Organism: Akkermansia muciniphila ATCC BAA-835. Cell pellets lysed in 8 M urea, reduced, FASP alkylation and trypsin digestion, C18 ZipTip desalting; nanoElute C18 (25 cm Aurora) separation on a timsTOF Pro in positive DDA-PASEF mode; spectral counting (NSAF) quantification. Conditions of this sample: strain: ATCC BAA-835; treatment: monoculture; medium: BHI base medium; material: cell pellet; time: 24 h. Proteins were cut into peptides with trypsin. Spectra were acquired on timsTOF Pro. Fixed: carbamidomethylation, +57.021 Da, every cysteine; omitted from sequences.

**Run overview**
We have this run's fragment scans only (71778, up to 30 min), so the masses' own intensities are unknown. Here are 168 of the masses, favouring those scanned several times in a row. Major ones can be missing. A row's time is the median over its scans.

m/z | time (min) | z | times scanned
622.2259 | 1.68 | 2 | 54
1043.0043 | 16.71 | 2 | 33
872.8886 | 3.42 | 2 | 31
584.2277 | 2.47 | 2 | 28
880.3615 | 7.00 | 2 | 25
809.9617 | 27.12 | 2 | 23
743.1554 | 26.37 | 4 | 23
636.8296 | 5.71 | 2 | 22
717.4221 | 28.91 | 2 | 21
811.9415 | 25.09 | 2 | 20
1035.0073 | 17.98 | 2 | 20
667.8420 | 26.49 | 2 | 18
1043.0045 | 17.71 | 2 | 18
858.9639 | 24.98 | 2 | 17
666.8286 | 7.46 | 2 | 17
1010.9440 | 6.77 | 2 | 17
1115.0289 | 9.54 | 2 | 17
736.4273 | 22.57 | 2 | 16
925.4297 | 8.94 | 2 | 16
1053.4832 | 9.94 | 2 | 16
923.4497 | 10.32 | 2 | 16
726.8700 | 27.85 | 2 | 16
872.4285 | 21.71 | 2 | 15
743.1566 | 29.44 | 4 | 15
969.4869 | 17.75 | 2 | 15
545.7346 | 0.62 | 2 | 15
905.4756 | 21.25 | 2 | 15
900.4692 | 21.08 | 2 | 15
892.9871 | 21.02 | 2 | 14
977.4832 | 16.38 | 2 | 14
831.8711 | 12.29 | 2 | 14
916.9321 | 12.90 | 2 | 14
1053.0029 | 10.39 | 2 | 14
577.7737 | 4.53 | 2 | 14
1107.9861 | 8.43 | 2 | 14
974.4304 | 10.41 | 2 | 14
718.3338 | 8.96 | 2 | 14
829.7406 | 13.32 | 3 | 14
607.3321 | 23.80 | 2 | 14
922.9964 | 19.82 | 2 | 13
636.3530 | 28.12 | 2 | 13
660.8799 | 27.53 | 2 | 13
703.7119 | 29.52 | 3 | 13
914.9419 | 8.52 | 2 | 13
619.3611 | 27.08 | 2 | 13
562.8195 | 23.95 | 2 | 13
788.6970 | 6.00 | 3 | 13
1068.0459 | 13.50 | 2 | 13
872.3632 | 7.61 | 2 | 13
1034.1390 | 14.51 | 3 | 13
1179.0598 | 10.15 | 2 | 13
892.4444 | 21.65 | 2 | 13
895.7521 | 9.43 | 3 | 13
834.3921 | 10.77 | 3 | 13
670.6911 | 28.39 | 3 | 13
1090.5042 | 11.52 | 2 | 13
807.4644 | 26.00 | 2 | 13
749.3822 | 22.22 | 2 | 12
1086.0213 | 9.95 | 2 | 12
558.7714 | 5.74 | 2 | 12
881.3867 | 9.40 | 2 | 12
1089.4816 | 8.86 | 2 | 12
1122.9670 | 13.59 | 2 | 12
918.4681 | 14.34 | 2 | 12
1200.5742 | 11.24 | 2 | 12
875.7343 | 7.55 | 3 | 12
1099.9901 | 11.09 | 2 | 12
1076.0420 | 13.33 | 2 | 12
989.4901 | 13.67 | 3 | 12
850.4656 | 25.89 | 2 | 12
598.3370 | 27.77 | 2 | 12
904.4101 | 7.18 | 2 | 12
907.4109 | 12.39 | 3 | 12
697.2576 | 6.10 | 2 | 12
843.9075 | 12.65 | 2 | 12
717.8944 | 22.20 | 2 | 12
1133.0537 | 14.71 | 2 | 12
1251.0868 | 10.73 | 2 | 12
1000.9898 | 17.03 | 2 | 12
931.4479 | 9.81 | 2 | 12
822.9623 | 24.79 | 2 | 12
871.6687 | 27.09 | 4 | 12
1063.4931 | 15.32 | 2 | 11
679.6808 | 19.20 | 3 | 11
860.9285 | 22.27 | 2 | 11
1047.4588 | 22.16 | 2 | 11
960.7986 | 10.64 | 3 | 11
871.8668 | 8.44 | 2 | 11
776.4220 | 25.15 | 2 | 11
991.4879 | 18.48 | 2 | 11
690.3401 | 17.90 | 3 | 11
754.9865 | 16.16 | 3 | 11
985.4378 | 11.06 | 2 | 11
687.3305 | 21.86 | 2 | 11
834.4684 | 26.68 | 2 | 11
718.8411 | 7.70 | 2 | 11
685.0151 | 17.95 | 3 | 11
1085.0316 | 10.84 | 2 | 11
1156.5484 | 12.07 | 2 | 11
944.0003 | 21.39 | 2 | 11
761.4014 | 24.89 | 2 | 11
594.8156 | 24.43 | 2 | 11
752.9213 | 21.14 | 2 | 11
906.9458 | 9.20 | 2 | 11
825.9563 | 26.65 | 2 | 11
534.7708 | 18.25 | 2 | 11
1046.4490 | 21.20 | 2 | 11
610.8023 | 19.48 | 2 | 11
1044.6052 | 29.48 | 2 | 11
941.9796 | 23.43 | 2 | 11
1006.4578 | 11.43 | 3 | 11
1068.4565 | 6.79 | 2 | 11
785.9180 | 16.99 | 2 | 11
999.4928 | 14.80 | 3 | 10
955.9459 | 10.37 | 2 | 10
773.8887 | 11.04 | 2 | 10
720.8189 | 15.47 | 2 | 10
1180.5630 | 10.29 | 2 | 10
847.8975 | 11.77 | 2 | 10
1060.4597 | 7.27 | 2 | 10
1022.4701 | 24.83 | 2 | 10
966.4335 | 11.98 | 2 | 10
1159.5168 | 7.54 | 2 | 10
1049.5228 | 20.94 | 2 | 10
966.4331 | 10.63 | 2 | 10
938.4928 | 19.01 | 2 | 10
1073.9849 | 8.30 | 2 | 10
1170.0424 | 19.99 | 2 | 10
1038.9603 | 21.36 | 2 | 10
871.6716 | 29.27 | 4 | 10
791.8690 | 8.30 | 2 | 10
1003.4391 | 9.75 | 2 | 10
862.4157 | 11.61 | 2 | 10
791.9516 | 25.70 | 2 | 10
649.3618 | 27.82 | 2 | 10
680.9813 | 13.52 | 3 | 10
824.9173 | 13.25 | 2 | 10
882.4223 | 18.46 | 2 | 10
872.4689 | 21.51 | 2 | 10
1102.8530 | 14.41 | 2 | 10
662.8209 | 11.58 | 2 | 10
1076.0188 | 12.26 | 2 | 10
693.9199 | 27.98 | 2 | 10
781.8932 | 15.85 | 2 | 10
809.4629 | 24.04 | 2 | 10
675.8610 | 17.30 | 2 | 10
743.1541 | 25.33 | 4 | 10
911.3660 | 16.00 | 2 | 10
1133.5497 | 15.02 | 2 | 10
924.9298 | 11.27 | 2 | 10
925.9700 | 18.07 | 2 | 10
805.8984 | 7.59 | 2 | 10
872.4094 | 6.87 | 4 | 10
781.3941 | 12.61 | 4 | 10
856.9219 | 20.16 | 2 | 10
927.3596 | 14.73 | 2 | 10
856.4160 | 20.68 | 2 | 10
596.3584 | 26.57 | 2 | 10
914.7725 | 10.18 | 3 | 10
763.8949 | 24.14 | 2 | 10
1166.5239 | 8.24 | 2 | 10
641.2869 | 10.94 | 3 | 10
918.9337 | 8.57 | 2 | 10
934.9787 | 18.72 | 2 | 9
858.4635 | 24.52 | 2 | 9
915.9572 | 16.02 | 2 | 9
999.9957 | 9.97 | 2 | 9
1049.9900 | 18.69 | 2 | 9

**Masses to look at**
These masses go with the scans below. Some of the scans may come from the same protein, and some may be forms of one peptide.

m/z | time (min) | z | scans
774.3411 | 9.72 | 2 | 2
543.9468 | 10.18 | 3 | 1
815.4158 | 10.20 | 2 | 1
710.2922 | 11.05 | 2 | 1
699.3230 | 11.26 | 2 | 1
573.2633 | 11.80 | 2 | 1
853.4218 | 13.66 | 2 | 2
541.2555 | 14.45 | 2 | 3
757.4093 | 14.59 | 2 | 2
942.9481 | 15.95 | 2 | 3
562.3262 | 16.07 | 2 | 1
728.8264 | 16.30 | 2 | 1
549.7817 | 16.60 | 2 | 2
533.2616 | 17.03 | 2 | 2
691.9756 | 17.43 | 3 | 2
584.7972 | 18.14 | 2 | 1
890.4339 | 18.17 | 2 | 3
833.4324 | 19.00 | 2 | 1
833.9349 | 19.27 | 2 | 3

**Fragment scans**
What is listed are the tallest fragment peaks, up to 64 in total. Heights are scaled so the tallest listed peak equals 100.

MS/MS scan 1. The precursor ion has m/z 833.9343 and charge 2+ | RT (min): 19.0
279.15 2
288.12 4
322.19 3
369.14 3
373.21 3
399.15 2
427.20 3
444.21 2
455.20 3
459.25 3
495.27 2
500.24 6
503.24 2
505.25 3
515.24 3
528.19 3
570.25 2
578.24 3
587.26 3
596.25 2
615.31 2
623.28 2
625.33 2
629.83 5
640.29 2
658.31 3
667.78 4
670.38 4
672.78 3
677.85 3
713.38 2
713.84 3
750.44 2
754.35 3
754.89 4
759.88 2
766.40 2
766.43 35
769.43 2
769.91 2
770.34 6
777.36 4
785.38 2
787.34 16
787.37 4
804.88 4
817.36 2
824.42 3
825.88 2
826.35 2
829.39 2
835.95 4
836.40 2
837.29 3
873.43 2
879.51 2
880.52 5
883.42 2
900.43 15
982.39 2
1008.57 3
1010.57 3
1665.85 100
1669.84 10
Putative peptide: SAELEQELPPLHFR as its M+1 isotope, moderate, 65% / something unlisted, very weak, 35%
Fragment annotation: b3+ = 288.12 | y2+ = 322.19 | y3+ = 459.25 | int PLHF = 495.27 | int ELEQ = 500.24 | b6-H2O+ = 640.29 | b6+ = 658.31 | y6+ = 766.43 | b7+ = 787.34 | precursor-H2O++ = 824.42 | y7+ = 879.51 | y7+ M+1 = 880.52 | b8+ = 900.43 | y8+ = 1008.57 | precursor+ = 1665.85

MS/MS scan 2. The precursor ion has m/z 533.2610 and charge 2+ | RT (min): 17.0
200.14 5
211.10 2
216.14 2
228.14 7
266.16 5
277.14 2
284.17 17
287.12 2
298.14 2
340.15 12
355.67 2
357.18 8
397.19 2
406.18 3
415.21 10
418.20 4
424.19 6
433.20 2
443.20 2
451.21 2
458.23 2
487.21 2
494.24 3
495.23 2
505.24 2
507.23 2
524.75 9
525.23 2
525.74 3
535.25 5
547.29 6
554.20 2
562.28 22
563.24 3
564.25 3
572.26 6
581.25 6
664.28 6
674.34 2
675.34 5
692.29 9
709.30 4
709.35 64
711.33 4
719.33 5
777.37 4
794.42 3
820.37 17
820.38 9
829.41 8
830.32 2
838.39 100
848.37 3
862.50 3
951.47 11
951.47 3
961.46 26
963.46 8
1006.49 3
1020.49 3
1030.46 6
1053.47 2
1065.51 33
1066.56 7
Putative peptide: NLEFFMHK, very strong, 99%
Fragment annotation: a2+ = 200.14 | b2-NH3+ = 211.10 | b2+ = 228.14 | y2-H2O+ = 266.16 | y2+ = 284.17 | b3+ = 357.18 | y3+ = 415.21 | int EFF = 424.19 | b4-NH3+ = 487.21 | precursor-NH3++ = 524.75 | y4+ = 562.28 | y5+ = 709.35 | y6-H2O+ = 820.38 | y6+ = 838.39 | y7+ = 951.47 | precursor+ = 1065.51

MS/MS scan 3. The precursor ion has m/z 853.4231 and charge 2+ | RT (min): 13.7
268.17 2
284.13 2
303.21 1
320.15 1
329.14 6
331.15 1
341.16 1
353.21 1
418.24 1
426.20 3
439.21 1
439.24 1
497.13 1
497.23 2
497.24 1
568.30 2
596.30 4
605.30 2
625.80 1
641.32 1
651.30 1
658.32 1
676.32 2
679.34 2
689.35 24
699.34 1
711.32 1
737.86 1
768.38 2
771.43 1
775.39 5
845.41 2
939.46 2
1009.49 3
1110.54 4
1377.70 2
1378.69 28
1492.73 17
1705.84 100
Putative peptide: NVDPAVTAYVEEDRK, very strong, 99%
Fragment annotation: int PAV = 268.17 | y2+ = 303.21 | b3+ = 329.14 | y3+ = 418.24 | b4+ = 426.20 | b5+ = 497.23 | a6+ = 568.30 | b6+ = 596.30 | y10++ = 605.30 | y5-H2O+ = 658.32 | y5+ = 676.32 | b7-H2O+ = 679.34 | y12++ = 689.35 | y13-H2O++ = 737.86 | b8+ = 768.38 | y6+ = 775.39 | y8+ = 1009.49 | y9+ = 1110.54 | y12+ = 1377.70 | y13+ = 1492.73 | precursor+ = 1705.84

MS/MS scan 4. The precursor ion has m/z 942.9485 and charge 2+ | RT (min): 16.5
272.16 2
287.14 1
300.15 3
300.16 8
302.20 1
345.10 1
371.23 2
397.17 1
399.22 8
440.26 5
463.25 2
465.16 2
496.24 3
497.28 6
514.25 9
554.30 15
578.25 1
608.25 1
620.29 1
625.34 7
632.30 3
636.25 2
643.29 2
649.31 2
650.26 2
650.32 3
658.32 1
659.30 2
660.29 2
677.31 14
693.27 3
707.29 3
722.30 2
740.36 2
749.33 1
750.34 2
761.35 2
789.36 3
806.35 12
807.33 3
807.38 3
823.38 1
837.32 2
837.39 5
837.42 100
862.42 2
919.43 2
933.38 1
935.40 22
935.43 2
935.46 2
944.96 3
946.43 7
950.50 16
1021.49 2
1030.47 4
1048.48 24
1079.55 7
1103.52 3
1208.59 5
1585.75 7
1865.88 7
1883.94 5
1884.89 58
Putative peptide: GEIVDYEEIPDAGGPPAR, very strong, 99%
Fragment annotation: a3+ = 272.16 | b3+ = 300.16 | a4+ = 371.23 | b4+ = 399.22 | y4+ = 440.26 | b5-H2O+ = 496.24 | y5+ = 497.28 | b5+ = 514.25 | y6+ = 554.30 | y7+ = 625.34 | b6-H2O+ = 659.30 | b6+ = 677.31 | y8+ = 740.36 | b7+ = 806.35 | y9+ = 837.42 | b8+ = 935.40 | y10+ = 950.50 | b9-H2O+ = 1030.47 | b9+ = 1048.48 | y11+ = 1079.55 | y12+ = 1208.59 | y15+ = 1585.75 | precursor+ = 1884.89

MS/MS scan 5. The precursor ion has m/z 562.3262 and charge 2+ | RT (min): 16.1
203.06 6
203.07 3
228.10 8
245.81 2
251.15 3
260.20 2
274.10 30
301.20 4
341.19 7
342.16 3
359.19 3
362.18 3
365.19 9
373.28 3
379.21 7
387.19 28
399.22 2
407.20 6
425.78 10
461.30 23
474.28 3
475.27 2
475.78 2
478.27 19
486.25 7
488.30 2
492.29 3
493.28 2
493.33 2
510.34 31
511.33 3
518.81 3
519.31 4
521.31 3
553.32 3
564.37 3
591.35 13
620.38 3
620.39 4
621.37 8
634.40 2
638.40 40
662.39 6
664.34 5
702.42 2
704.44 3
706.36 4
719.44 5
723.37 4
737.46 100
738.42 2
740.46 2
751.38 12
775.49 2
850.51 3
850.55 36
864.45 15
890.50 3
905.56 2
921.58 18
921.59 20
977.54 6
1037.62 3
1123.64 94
Putative peptide: SDALVQHLLK, very strong, 99%
Fragment annotation: b2+ = 203.07 | int HL = 251.15 | y2+ = 260.20 | b3+ = 274.10 | a4+ = 359.19 | int VQH = 365.19 | y3+ = 373.28 | int QHL = 379.21 | b4+ = 387.19 | int DALV = 399.22 | y7++ = 425.78 | y8++ = 461.30 | int LVQH = 478.27 | b5+ = 486.25 | int QHLL = 492.29 | y4+ = 510.34 | y9++ = 518.81 | y9++ M+1 = 519.31 | precursor-H2O++ = 553.32 | y5-NH3+ = 621.37 | y5+ = 638.40 | a7+ = 723.37 | y6+ = 737.46 | b7+ = 751.38 | y7+ = 850.55 | b8+ = 864.45 | y8+ = 921.59 | b9+ = 977.54 | precursor+ = 1123.64

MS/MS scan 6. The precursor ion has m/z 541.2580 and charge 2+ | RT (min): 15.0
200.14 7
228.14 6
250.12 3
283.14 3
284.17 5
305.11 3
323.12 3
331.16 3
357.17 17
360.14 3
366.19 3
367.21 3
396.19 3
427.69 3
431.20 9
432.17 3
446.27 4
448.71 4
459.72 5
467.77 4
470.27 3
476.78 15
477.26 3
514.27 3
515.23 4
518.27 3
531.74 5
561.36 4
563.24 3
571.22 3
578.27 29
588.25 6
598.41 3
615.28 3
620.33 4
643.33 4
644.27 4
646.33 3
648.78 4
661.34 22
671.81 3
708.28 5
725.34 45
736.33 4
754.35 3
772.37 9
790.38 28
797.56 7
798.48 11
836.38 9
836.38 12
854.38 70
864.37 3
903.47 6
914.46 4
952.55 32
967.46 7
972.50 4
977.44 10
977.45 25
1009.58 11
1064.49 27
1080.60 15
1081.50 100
Compared with scan 2, the neutral mass is about 15.99 Da heavier. The peaks in common include scan 2's b3+ and y2+. Moved by the same mass: that scan's y3+ to 431.20, y4+ to 578.27, y5+ to 725.34, y6+ to 854.38, y7+ to 967.46.
Putative peptide: NLEFFM[+15.9949]HK, very strong, 99%
Fragment annotation: a2+ = 200.14 | y2+ = 284.17 | b3+ = 357.17 | y3-CH4SO+ = 367.21 | y6++ = 427.69 | y3+ = 431.20 | int EFFM[+15.9949] = 571.22 | y4+ = 578.27 | y5-CH4SO+ = 661.34 | y5+ = 725.34 | y6-CH4SO+ = 790.38 | y6-H2O+ = 836.38 | y6+ = 854.38 | y7+ = 967.46 | precursor+ = 1081.50

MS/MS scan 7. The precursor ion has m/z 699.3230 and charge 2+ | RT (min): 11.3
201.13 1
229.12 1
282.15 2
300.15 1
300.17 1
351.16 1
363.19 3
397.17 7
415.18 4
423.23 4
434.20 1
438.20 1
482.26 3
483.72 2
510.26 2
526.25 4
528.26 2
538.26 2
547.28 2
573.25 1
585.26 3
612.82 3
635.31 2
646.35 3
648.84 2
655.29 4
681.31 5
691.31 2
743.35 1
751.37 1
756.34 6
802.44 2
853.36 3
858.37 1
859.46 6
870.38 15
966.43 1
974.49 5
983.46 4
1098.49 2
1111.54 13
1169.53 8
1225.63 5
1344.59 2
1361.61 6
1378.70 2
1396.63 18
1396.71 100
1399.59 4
Putative peptide: EVADINTEYSEK, very strong, 99%
Fragment annotation: a2+ = 201.13 | b2+ = 229.12 | b3-H2O+ = 282.15 | b3+ = 300.15 | y3+ = 363.19 | b4-H2O+ = 397.17 | b4+ = 415.18 | y8-NH3++ = 483.72 | b5-H2O+ = 510.26 | y4+ = 526.25 | b5+ = 528.26 | y10++ = 585.26 | y5+ = 655.29 | b7+ = 743.35 | y6+ = 756.34 | y7-NH3+ = 853.36 | y7+ = 870.38 | y8-NH3+ = 966.43 | y8+ = 983.46 | y9+ = 1098.49 | y10+ = 1169.53
Likely also present: TALHDGGVVISGDR, 2+, precursor 698.86. Ions: b4+ = 423.23 | y4+ = 434.20 | b5+ = 538.26 | y5+ = 547.28 | y6+ = 646.35 | b8+ = 751.37 | y8+ = 802.44 | y9+ = 859.46 | y10+ = 974.49 | y11+ = 1111.54

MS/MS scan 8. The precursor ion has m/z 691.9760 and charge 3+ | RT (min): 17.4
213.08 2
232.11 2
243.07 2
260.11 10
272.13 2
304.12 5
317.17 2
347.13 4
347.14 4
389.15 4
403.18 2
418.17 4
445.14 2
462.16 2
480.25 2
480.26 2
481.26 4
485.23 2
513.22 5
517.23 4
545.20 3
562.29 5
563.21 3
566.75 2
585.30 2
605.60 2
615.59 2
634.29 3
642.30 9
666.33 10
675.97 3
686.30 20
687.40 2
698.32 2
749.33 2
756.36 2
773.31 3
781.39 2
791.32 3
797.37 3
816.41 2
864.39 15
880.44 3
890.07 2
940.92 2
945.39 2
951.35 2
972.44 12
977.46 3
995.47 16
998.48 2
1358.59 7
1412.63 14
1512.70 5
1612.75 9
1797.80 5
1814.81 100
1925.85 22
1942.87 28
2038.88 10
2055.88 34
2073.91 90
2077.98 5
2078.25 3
Putative peptide: MQSDTVECKPTMWFTGR, very strong, 99%
Fragment annotation: a2+ = 232.11 | b2+ = 260.11 | b3+ = 347.14 | int VEC = 389.15 | int SDTV = 403.18 | int ECK = 418.17 | b4-NH3+ = 445.14 | b4+ = 462.16 | y4+ = 480.26 | b5-H2O+ = 545.20 | y9++ = 562.29 | b5+ = 563.21 | y10++ = 642.30 | y5+ = 666.33 | precursor-NH3+++ = 686.30 | y11-NH3++ = 698.32 | y12++ = 756.36 | b7-H2O+ = 773.31 | b7+ = 791.32 | y6+ = 797.37 | y14++ = 864.39 | b8+ = 951.35 | y8-H2O+ = 977.46 | y8+ = 995.47 | y11+ = 1412.63 | y13+ = 1612.75 | y15-NH3+ = 1797.80 | y15+ = 1814.81 | y16-NH3+ = 1925.85 | y16+ = 1942.87 | precursor+ = 2073.91

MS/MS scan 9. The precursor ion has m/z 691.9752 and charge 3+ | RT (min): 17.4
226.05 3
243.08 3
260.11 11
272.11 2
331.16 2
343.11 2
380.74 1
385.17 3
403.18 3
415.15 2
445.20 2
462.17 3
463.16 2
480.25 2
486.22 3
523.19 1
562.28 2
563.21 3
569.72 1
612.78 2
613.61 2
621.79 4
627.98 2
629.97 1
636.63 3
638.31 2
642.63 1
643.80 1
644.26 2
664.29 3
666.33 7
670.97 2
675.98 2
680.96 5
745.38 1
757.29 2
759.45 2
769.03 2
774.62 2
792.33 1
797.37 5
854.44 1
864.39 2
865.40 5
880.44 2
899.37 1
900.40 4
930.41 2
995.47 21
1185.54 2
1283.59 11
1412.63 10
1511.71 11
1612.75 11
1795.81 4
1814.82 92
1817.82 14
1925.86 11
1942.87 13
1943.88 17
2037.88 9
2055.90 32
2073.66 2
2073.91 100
The same precursor as scan 8 and at about the same time. Recurring here: that scan's y6+, y8+, y9++, y11+, y13+, y14++, y15+ and y16+.
Putative peptide: MQSDTVECKPTMWFTGR, very strong, 99%
Fragment annotation: b2-NH3+ = 243.08 | b2+ = 260.11 | int SDTV = 403.18 | b4+ = 462.17 | y4+ = 480.25 | y9++ = 562.28 | b5+ = 563.21 | b6-H2O+ = 644.26 | y5+ = 666.33 | y6+ = 797.37 | y14++ = 864.39 | y8+ = 995.47 | y10+ = 1283.59 | y11+ = 1412.63 | y12+ = 1511.71 | y13+ = 1612.75 | y15+ = 1814.82 | y16-NH3+ = 1925.86 | y16+ = 1942.87 | y16+ M+1 = 1943.88 | precursor+ = 2073.91

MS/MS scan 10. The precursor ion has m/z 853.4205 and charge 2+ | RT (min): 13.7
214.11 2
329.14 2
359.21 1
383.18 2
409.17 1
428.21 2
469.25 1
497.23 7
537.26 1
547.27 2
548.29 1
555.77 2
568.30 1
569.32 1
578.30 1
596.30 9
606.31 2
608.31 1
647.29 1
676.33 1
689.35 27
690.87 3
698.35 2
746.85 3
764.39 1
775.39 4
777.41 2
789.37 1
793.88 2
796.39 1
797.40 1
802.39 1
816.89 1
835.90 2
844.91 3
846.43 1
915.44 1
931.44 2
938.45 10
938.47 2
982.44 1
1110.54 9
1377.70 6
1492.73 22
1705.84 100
Same precursor as scan 3 and at about the same time. Shared peaks include that scan's b5+, b6+, y5+, y6+, y9+, y12+, y12++ and y13+.
Putative peptide: NVDPAVTAYVEEDRK, very strong, 99%
Fragment annotation: b2+ = 214.11 | b3+ = 329.14 | b4-NH3+ = 409.17 | b5+ = 497.23 | y9-NH3++ = 547.27 | y9++ = 555.77 | a6+ = 568.30 | b6-H2O+ = 578.30 | b6+ = 596.30 | y5+ = 676.33 | y12++ = 689.35 | y6+ = 775.39 | y14++ = 796.39 | precursor-NH3++ = 844.91 | b9+ = 931.44 | y7+ = 938.45 | y9+ = 1110.54 | y12+ = 1377.70 | y13+ = 1492.73 | precursor+ = 1705.84

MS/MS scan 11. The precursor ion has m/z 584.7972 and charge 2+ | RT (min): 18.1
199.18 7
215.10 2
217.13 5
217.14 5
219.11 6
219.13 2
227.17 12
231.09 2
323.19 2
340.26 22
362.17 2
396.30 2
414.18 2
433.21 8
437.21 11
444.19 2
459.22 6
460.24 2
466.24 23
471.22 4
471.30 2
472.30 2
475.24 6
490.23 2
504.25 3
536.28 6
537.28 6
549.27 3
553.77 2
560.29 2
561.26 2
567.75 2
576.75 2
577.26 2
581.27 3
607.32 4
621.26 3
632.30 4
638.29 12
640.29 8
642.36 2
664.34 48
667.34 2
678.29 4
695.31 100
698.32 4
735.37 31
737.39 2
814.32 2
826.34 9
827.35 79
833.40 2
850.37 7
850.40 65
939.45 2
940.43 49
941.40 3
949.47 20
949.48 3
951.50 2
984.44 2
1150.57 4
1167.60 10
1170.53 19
Putative peptide: AFVDAGAVFDR as its M+1 isotope, strong, 90%
Fragment annotation: b2+ = 219.11 | int FVD = 362.17 | b4+ = 433.21 | y3+ = 437.21 | y9-H2O++ = 466.24 | y9++ = 475.24 | b5+ = 504.25 | y4+ = 536.28 | y4+ M+1 = 537.28 | b6+ = 561.26 | y5+ = 607.32 | b7+ = 632.30 | y6+ = 664.34 | y7+ = 735.37 | y8+ = 850.40 | y9+ = 949.48

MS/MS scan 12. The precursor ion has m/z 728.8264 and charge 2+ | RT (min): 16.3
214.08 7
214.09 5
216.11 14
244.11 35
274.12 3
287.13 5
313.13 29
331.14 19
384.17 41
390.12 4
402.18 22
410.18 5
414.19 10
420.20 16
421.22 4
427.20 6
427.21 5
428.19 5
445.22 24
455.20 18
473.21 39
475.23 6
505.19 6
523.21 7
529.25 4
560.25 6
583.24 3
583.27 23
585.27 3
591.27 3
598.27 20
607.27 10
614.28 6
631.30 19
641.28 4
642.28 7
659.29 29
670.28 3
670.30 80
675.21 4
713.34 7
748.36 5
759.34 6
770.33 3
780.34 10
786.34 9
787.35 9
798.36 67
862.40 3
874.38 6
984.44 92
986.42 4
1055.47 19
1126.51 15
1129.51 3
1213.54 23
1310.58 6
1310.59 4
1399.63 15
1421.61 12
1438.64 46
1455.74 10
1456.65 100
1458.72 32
Putative peptide: GWSAAWQSYSGEK, very strong, 99%
Fragment annotation: a2+ = 216.11 | b2+ = 244.11 | int WS = 274.12 | b3-H2O+ = 313.13 | b3+ = 331.14 | b4-H2O+ = 384.17 | b4+ = 402.18 | y4+ = 420.20 | a5+ = 445.22 | b5-H2O+ = 455.20 | b5+ = 473.21 | y5+ = 583.27 | y11-H2O++ = 598.27 | y11++ = 607.27 | a6+ = 631.30 | b6-H2O+ = 641.28 | b6+ = 659.29 | y6+ = 670.30 | b7-NH3+ = 770.33 | b7+ = 787.35 | y7+ = 798.36 | b8+ = 874.38 | y8+ = 984.44 | y9+ = 1055.47 | y10+ = 1126.51 | y11+ = 1213.54 | y12+ = 1399.63 | precursor+ = 1456.65

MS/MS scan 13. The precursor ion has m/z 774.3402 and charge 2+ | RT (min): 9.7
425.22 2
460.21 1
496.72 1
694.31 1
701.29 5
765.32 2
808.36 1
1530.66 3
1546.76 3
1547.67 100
Putative peptide: KEDSPHNAEDFMK, strong, 90%
Fragment annotation: y3+ = 425.22 | b6+ = 694.31 | b12++ = 701.29 | b7+ = 808.36 | precursor+ = 1547.67

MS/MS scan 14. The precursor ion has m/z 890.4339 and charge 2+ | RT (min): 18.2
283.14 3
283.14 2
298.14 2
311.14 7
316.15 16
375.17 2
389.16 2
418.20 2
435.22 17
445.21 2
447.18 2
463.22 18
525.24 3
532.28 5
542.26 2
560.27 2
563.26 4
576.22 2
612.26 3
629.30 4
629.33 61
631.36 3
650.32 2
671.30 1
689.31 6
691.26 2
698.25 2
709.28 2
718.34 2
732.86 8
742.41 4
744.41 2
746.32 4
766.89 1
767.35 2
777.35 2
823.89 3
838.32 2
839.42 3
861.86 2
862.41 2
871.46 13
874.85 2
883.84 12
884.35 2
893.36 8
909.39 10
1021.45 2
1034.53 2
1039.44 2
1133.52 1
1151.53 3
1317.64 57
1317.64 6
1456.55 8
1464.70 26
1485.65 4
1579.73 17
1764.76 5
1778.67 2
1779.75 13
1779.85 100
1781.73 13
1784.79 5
Putative peptide: TVDFPEGYEIPSGVNR, strong, 90%
Fragment annotation: b3-H2O+ = 298.14 | b3+ = 316.15 | a4+ = 435.22 | b4-H2O+ = 445.21 | int PEGY = 447.18 | b4+ = 463.22 | y5+ = 532.28 | b5-H2O+ = 542.26 | b5+ = 560.27 | y6+ = 629.33 | y12-H2O++ = 650.32 | b6-H2O+ = 671.30 | b6+ = 689.31 | a7+ = 718.34 | y13++ = 732.86 | y7+ = 742.41 | b7+ = 746.32 | y8+ = 871.46 | b8+ = 909.39 | y9+ = 1034.53 | b10-H2O+ = 1133.52 | b10+ = 1151.53 | y12+ = 1317.64 | y13+ = 1464.70 | y14+ = 1579.73 | precursor+ = 1779.85

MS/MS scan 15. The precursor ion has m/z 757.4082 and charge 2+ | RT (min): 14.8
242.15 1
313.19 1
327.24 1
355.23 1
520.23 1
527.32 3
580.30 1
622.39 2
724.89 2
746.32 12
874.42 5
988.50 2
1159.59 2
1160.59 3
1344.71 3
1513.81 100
Putative peptide: GLAIATLKPECGGAR, moderate, 70% / GLALATLKPECGGAR, very weak, 20%
Mass alone cannot separate the I and L versions.
Fragment annotation for the first candidate: b3+ = 242.15 | a4+ = 327.24 | b4+ = 355.23 | y5+ = 520.23 | b6+ = 527.32 | y11++ = 580.30 | b7-H2O+ = 622.39 | y7+ = 746.32 | y8+ = 874.42 | y11+ = 1159.59 | precursor+ = 1513.81

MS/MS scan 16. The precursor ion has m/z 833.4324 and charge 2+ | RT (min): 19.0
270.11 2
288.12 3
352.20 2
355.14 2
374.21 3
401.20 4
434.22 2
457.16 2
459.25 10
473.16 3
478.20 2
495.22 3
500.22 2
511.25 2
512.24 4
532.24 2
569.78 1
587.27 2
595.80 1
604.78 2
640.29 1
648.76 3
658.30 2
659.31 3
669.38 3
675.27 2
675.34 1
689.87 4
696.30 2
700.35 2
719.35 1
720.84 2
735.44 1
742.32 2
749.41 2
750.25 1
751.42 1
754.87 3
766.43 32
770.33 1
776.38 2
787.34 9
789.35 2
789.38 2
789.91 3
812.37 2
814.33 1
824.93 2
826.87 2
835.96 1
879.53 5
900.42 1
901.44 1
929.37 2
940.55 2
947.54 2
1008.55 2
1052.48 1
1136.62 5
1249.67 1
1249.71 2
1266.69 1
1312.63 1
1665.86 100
Putative peptide: SAELEQELPPLHFR, very strong, 99%
Fragment annotation: b3-H2O+ = 270.11 | b3+ = 288.12 | b4+ = 401.20 | y3+ = 459.25 | b5-H2O+ = 512.24 | b6-H2O+ = 640.29 | b6+ = 658.30 | y5+ = 669.38 | y11++ = 689.87 | y6-NH3+ = 749.41 | y6+ = 766.43 | b7-NH3+ = 770.33 | b7+ = 787.34 | y13++ = 789.91 | precursor-NH3++ = 824.93 | y7+ = 879.53 | b8+ = 900.42 | y8+ = 1008.55 | y9+ = 1136.62 | precursor+ = 1665.86

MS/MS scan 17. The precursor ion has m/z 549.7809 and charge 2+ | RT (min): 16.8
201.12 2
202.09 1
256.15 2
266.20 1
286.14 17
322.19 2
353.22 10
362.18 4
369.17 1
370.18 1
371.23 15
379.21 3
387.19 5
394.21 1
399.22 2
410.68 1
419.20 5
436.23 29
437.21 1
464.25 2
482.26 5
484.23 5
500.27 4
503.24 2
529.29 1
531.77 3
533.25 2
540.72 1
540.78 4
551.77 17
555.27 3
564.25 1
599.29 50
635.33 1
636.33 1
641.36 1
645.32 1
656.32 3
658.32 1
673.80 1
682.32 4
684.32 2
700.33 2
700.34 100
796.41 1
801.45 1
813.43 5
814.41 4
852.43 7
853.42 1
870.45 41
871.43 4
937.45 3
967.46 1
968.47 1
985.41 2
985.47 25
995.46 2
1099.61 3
Putative peptide: LDGLTYGGFR, very strong, 99%
Fragment annotation: a2+ = 201.12 | b3+ = 286.14 | y2+ = 322.19 | y3-NH3+ = 362.18 | a4+ = 371.23 | y3+ = 379.21 | b4+ = 399.22 | y4-NH3+ = 419.20 | y4+ = 436.23 | b5-H2O+ = 482.26 | y9-H2O++ = 484.23 | b5+ = 500.27 | precursor-H2O++ = 540.78 | y5+ = 599.29 | b6-H2O+ = 645.32 | y6-H2O+ = 682.32 | y6+ = 700.34 | y7-NH3+ = 796.41 | y7+ = 813.43 | y8-H2O+ = 852.43 | y8-NH3+ = 853.42 | y8+ = 870.45 | y9-H2O+ = 967.46 | y9+ = 985.47

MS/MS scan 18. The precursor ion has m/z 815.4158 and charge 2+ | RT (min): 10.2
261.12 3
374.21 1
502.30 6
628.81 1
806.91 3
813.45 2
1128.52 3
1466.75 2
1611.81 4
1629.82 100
Putative peptide: YPIKPVDHPYDASK, strong, 90%
Fragment annotation: b2+ = 261.12 | b3+ = 374.21 | b4+ = 502.30 | y11++ = 628.81 | precursor-NH3++ = 806.91 | b7+ = 813.45 | y10+ = 1128.52 | y13+ = 1466.75 | precursor+ = 1629.82

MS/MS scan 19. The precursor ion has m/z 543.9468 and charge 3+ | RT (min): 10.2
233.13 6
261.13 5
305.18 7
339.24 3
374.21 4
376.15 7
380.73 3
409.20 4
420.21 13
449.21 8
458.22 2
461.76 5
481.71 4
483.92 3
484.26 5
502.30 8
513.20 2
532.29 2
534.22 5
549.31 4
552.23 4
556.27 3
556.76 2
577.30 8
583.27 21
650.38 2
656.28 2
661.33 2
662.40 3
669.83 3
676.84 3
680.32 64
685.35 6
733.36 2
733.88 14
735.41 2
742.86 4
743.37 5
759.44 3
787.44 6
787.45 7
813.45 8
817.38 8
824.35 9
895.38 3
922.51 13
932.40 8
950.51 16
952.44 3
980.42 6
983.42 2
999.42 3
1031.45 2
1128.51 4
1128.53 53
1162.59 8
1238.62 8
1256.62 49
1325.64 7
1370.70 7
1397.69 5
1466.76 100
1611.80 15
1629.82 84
The same neutral mass as scan 18, in a different charge state and at about the same time. Shared peaks include that scan's b2+, b3+, b4+, b7+, y10+ and y13+.
Putative peptide: YPIKPVDHPYDASK, very strong, 99%
Fragment annotation: a2+ = 233.13 | b2+ = 261.13 | y3+ = 305.18 | int PIK = 339.24 | b3+ = 374.21 | int PYD = 376.15 | y7++ = 409.20 | y4+ = 420.21 | int PVDH = 449.21 | b4+ = 502.30 | int DHPY = 513.20 | int PYDAS = 534.22 | y10-NH3++ = 556.27 | y5+ = 583.27 | int PIKPVD = 650.38 | y12-NH3++ = 676.84 | y6+ = 680.32 | y12++ = 685.35 | b13-H2O++ = 733.36 | y13++ = 733.88 | b7+ = 813.45 | y7+ = 817.38 | a8+ = 922.51 | y8+ = 932.40 | b8+ = 950.51 | y10+ = 1128.53 | y11-H2O+ = 1238.62 | y11+ = 1256.62 | b11+ = 1325.64 | y13+ = 1466.76 | precursor+ = 1629.82

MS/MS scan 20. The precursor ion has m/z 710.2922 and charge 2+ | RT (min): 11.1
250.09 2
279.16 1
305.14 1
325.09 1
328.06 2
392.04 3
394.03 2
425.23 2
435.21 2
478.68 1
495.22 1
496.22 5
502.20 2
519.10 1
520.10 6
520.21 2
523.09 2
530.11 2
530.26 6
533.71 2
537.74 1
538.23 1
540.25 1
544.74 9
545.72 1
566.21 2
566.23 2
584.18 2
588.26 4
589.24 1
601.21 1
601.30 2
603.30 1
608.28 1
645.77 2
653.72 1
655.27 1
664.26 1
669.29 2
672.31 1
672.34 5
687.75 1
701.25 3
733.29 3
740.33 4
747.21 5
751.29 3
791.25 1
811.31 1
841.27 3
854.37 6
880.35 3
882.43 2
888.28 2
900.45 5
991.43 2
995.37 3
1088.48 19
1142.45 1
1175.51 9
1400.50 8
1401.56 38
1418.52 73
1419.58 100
Putative peptide: EDSPHNAEDFMK, very strong, 99%
Fragment annotation: y3+ = 425.23 | y8++ = 496.22 | a5+ = 538.23 | y4+ = 540.25 | y9++ = 544.74 | b5+ = 566.21 | y10++ = 588.26 | y11++ = 645.77 | int PHNAED = 664.26 | y5+ = 669.29 | b7-H2O+ = 733.29 | y6+ = 740.33 | b7+ = 751.29 | y7+ = 854.37 | b8+ = 880.35 | y8+ = 991.43 | b9+ = 995.37 | y9+ = 1088.48 | b10+ = 1142.45 | y10+ = 1175.51 | precursor+ = 1419.58

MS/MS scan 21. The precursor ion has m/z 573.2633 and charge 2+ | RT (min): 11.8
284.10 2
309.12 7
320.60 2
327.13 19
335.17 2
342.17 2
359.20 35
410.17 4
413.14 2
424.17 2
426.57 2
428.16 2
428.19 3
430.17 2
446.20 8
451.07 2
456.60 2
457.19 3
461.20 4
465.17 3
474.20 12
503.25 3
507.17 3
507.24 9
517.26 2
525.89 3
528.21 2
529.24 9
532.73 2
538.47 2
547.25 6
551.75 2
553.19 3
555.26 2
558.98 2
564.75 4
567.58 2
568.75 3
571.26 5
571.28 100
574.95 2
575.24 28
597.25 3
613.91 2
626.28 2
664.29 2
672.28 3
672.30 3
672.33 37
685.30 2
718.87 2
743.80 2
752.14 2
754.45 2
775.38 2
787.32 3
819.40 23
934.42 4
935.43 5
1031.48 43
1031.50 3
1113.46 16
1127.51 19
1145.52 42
Putative peptide: GGPDFTPDPSR, very strong, 99%
Fragment annotation: b4-H2O+ = 309.12 | b4+ = 327.13 | y3-NH3+ = 342.17 | y3+ = 359.20 | a5+ = 446.20 | int PDFT = 461.20 | b5+ = 474.20 | y9-H2O++ = 507.24 | a6+ = 547.25 | precursor-NH3++ = 564.75 | y5+ = 571.28 | b6+ = 575.24 | b7+ = 672.30 | y6+ = 672.33 | b8+ = 787.32 | y7+ = 819.40 | y8+ = 934.42 | y8+ M+1 = 935.43 | y9+ = 1031.48 | precursor+ = 1145.52

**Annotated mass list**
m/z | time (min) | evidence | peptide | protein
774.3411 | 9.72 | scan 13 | KEDSPHNAEDFMK | Uncharacterized protein (B2UMP8)
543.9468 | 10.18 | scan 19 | YPIKPVDHPYDASK | Uncharacterized protein (B2UMP8)
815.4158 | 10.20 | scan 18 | YPIKPVDHPYDASK | Uncharacterized protein (B2UMP8)
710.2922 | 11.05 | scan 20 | EDSPHNAEDFMK | Uncharacterized protein (B2UMP8)
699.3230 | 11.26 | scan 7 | EVADINTEYSEK | Lipoprotein (B2ULD7)
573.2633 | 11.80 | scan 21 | GGPDFTPDPSR | Lipoprotein (B2ULD7)
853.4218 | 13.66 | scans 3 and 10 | NVDPAVTAYVEEDRK | Lipoprotein (B2ULD7)
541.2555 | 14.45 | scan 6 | NLEFFM[+15.9949]HK | Uncharacterized protein (B2UMP8)
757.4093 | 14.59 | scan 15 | GLAIATLKPECGGAR (I or L uncertain) | Uncharacterized protein (B2UMP8)
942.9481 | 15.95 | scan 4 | GEIVDYEEIPDAGGPPAR | Uncharacterized protein (B2UMP8)
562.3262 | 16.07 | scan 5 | SDALVQHLLK | Lipoprotein (B2ULD7)
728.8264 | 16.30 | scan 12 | GWSAAWQSYSGEK | Uncharacterized protein (B2UMP8)
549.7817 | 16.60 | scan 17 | LDGLTYGGFR | Uncharacterized protein (B2UMP8)
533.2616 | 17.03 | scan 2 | NLEFFMHK | Uncharacterized protein (B2UMP8)
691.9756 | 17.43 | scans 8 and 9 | MQSDTVECKPTMWFTGR | Uncharacterized protein (B2UMP8)
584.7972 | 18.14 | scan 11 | AFVDAGAVFDR as its M+1 isotope | Uncharacterized protein (B2UMP8)
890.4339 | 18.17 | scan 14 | TVDFPEGYEIPSGVNR | Uncharacterized protein (B2UMP8)
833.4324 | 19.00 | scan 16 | SAELEQELPPLHFR | Lipoprotein (B2ULD7)
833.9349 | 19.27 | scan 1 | SAELEQELPPLHFR as its M+1 isotope (uncertain) | Lipoprotein (B2ULD7), if the peptide is right

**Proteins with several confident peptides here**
- Scans 2, 4, 6, 8, 9, 11, 12, 13, 14, 15, 17, 18, 19 and 20: 11 peptides of Uncharacterized protein (Amuc_1786, B2UMP8). These scans cover residues 1-17, 44-62, 82-97, 118-130, 132-145, 206-220, 223-245 and 253-270 of its 278 residues.
- Scans 3, 5, 7, 10, 16 and 21: 5 peptides of Lipoprotein (Amuc_0081, B2ULD7). These scans cover residues 32-53, 88-102, 124-134 and 168-181 of its 192 residues. Scan 1 may belong here too.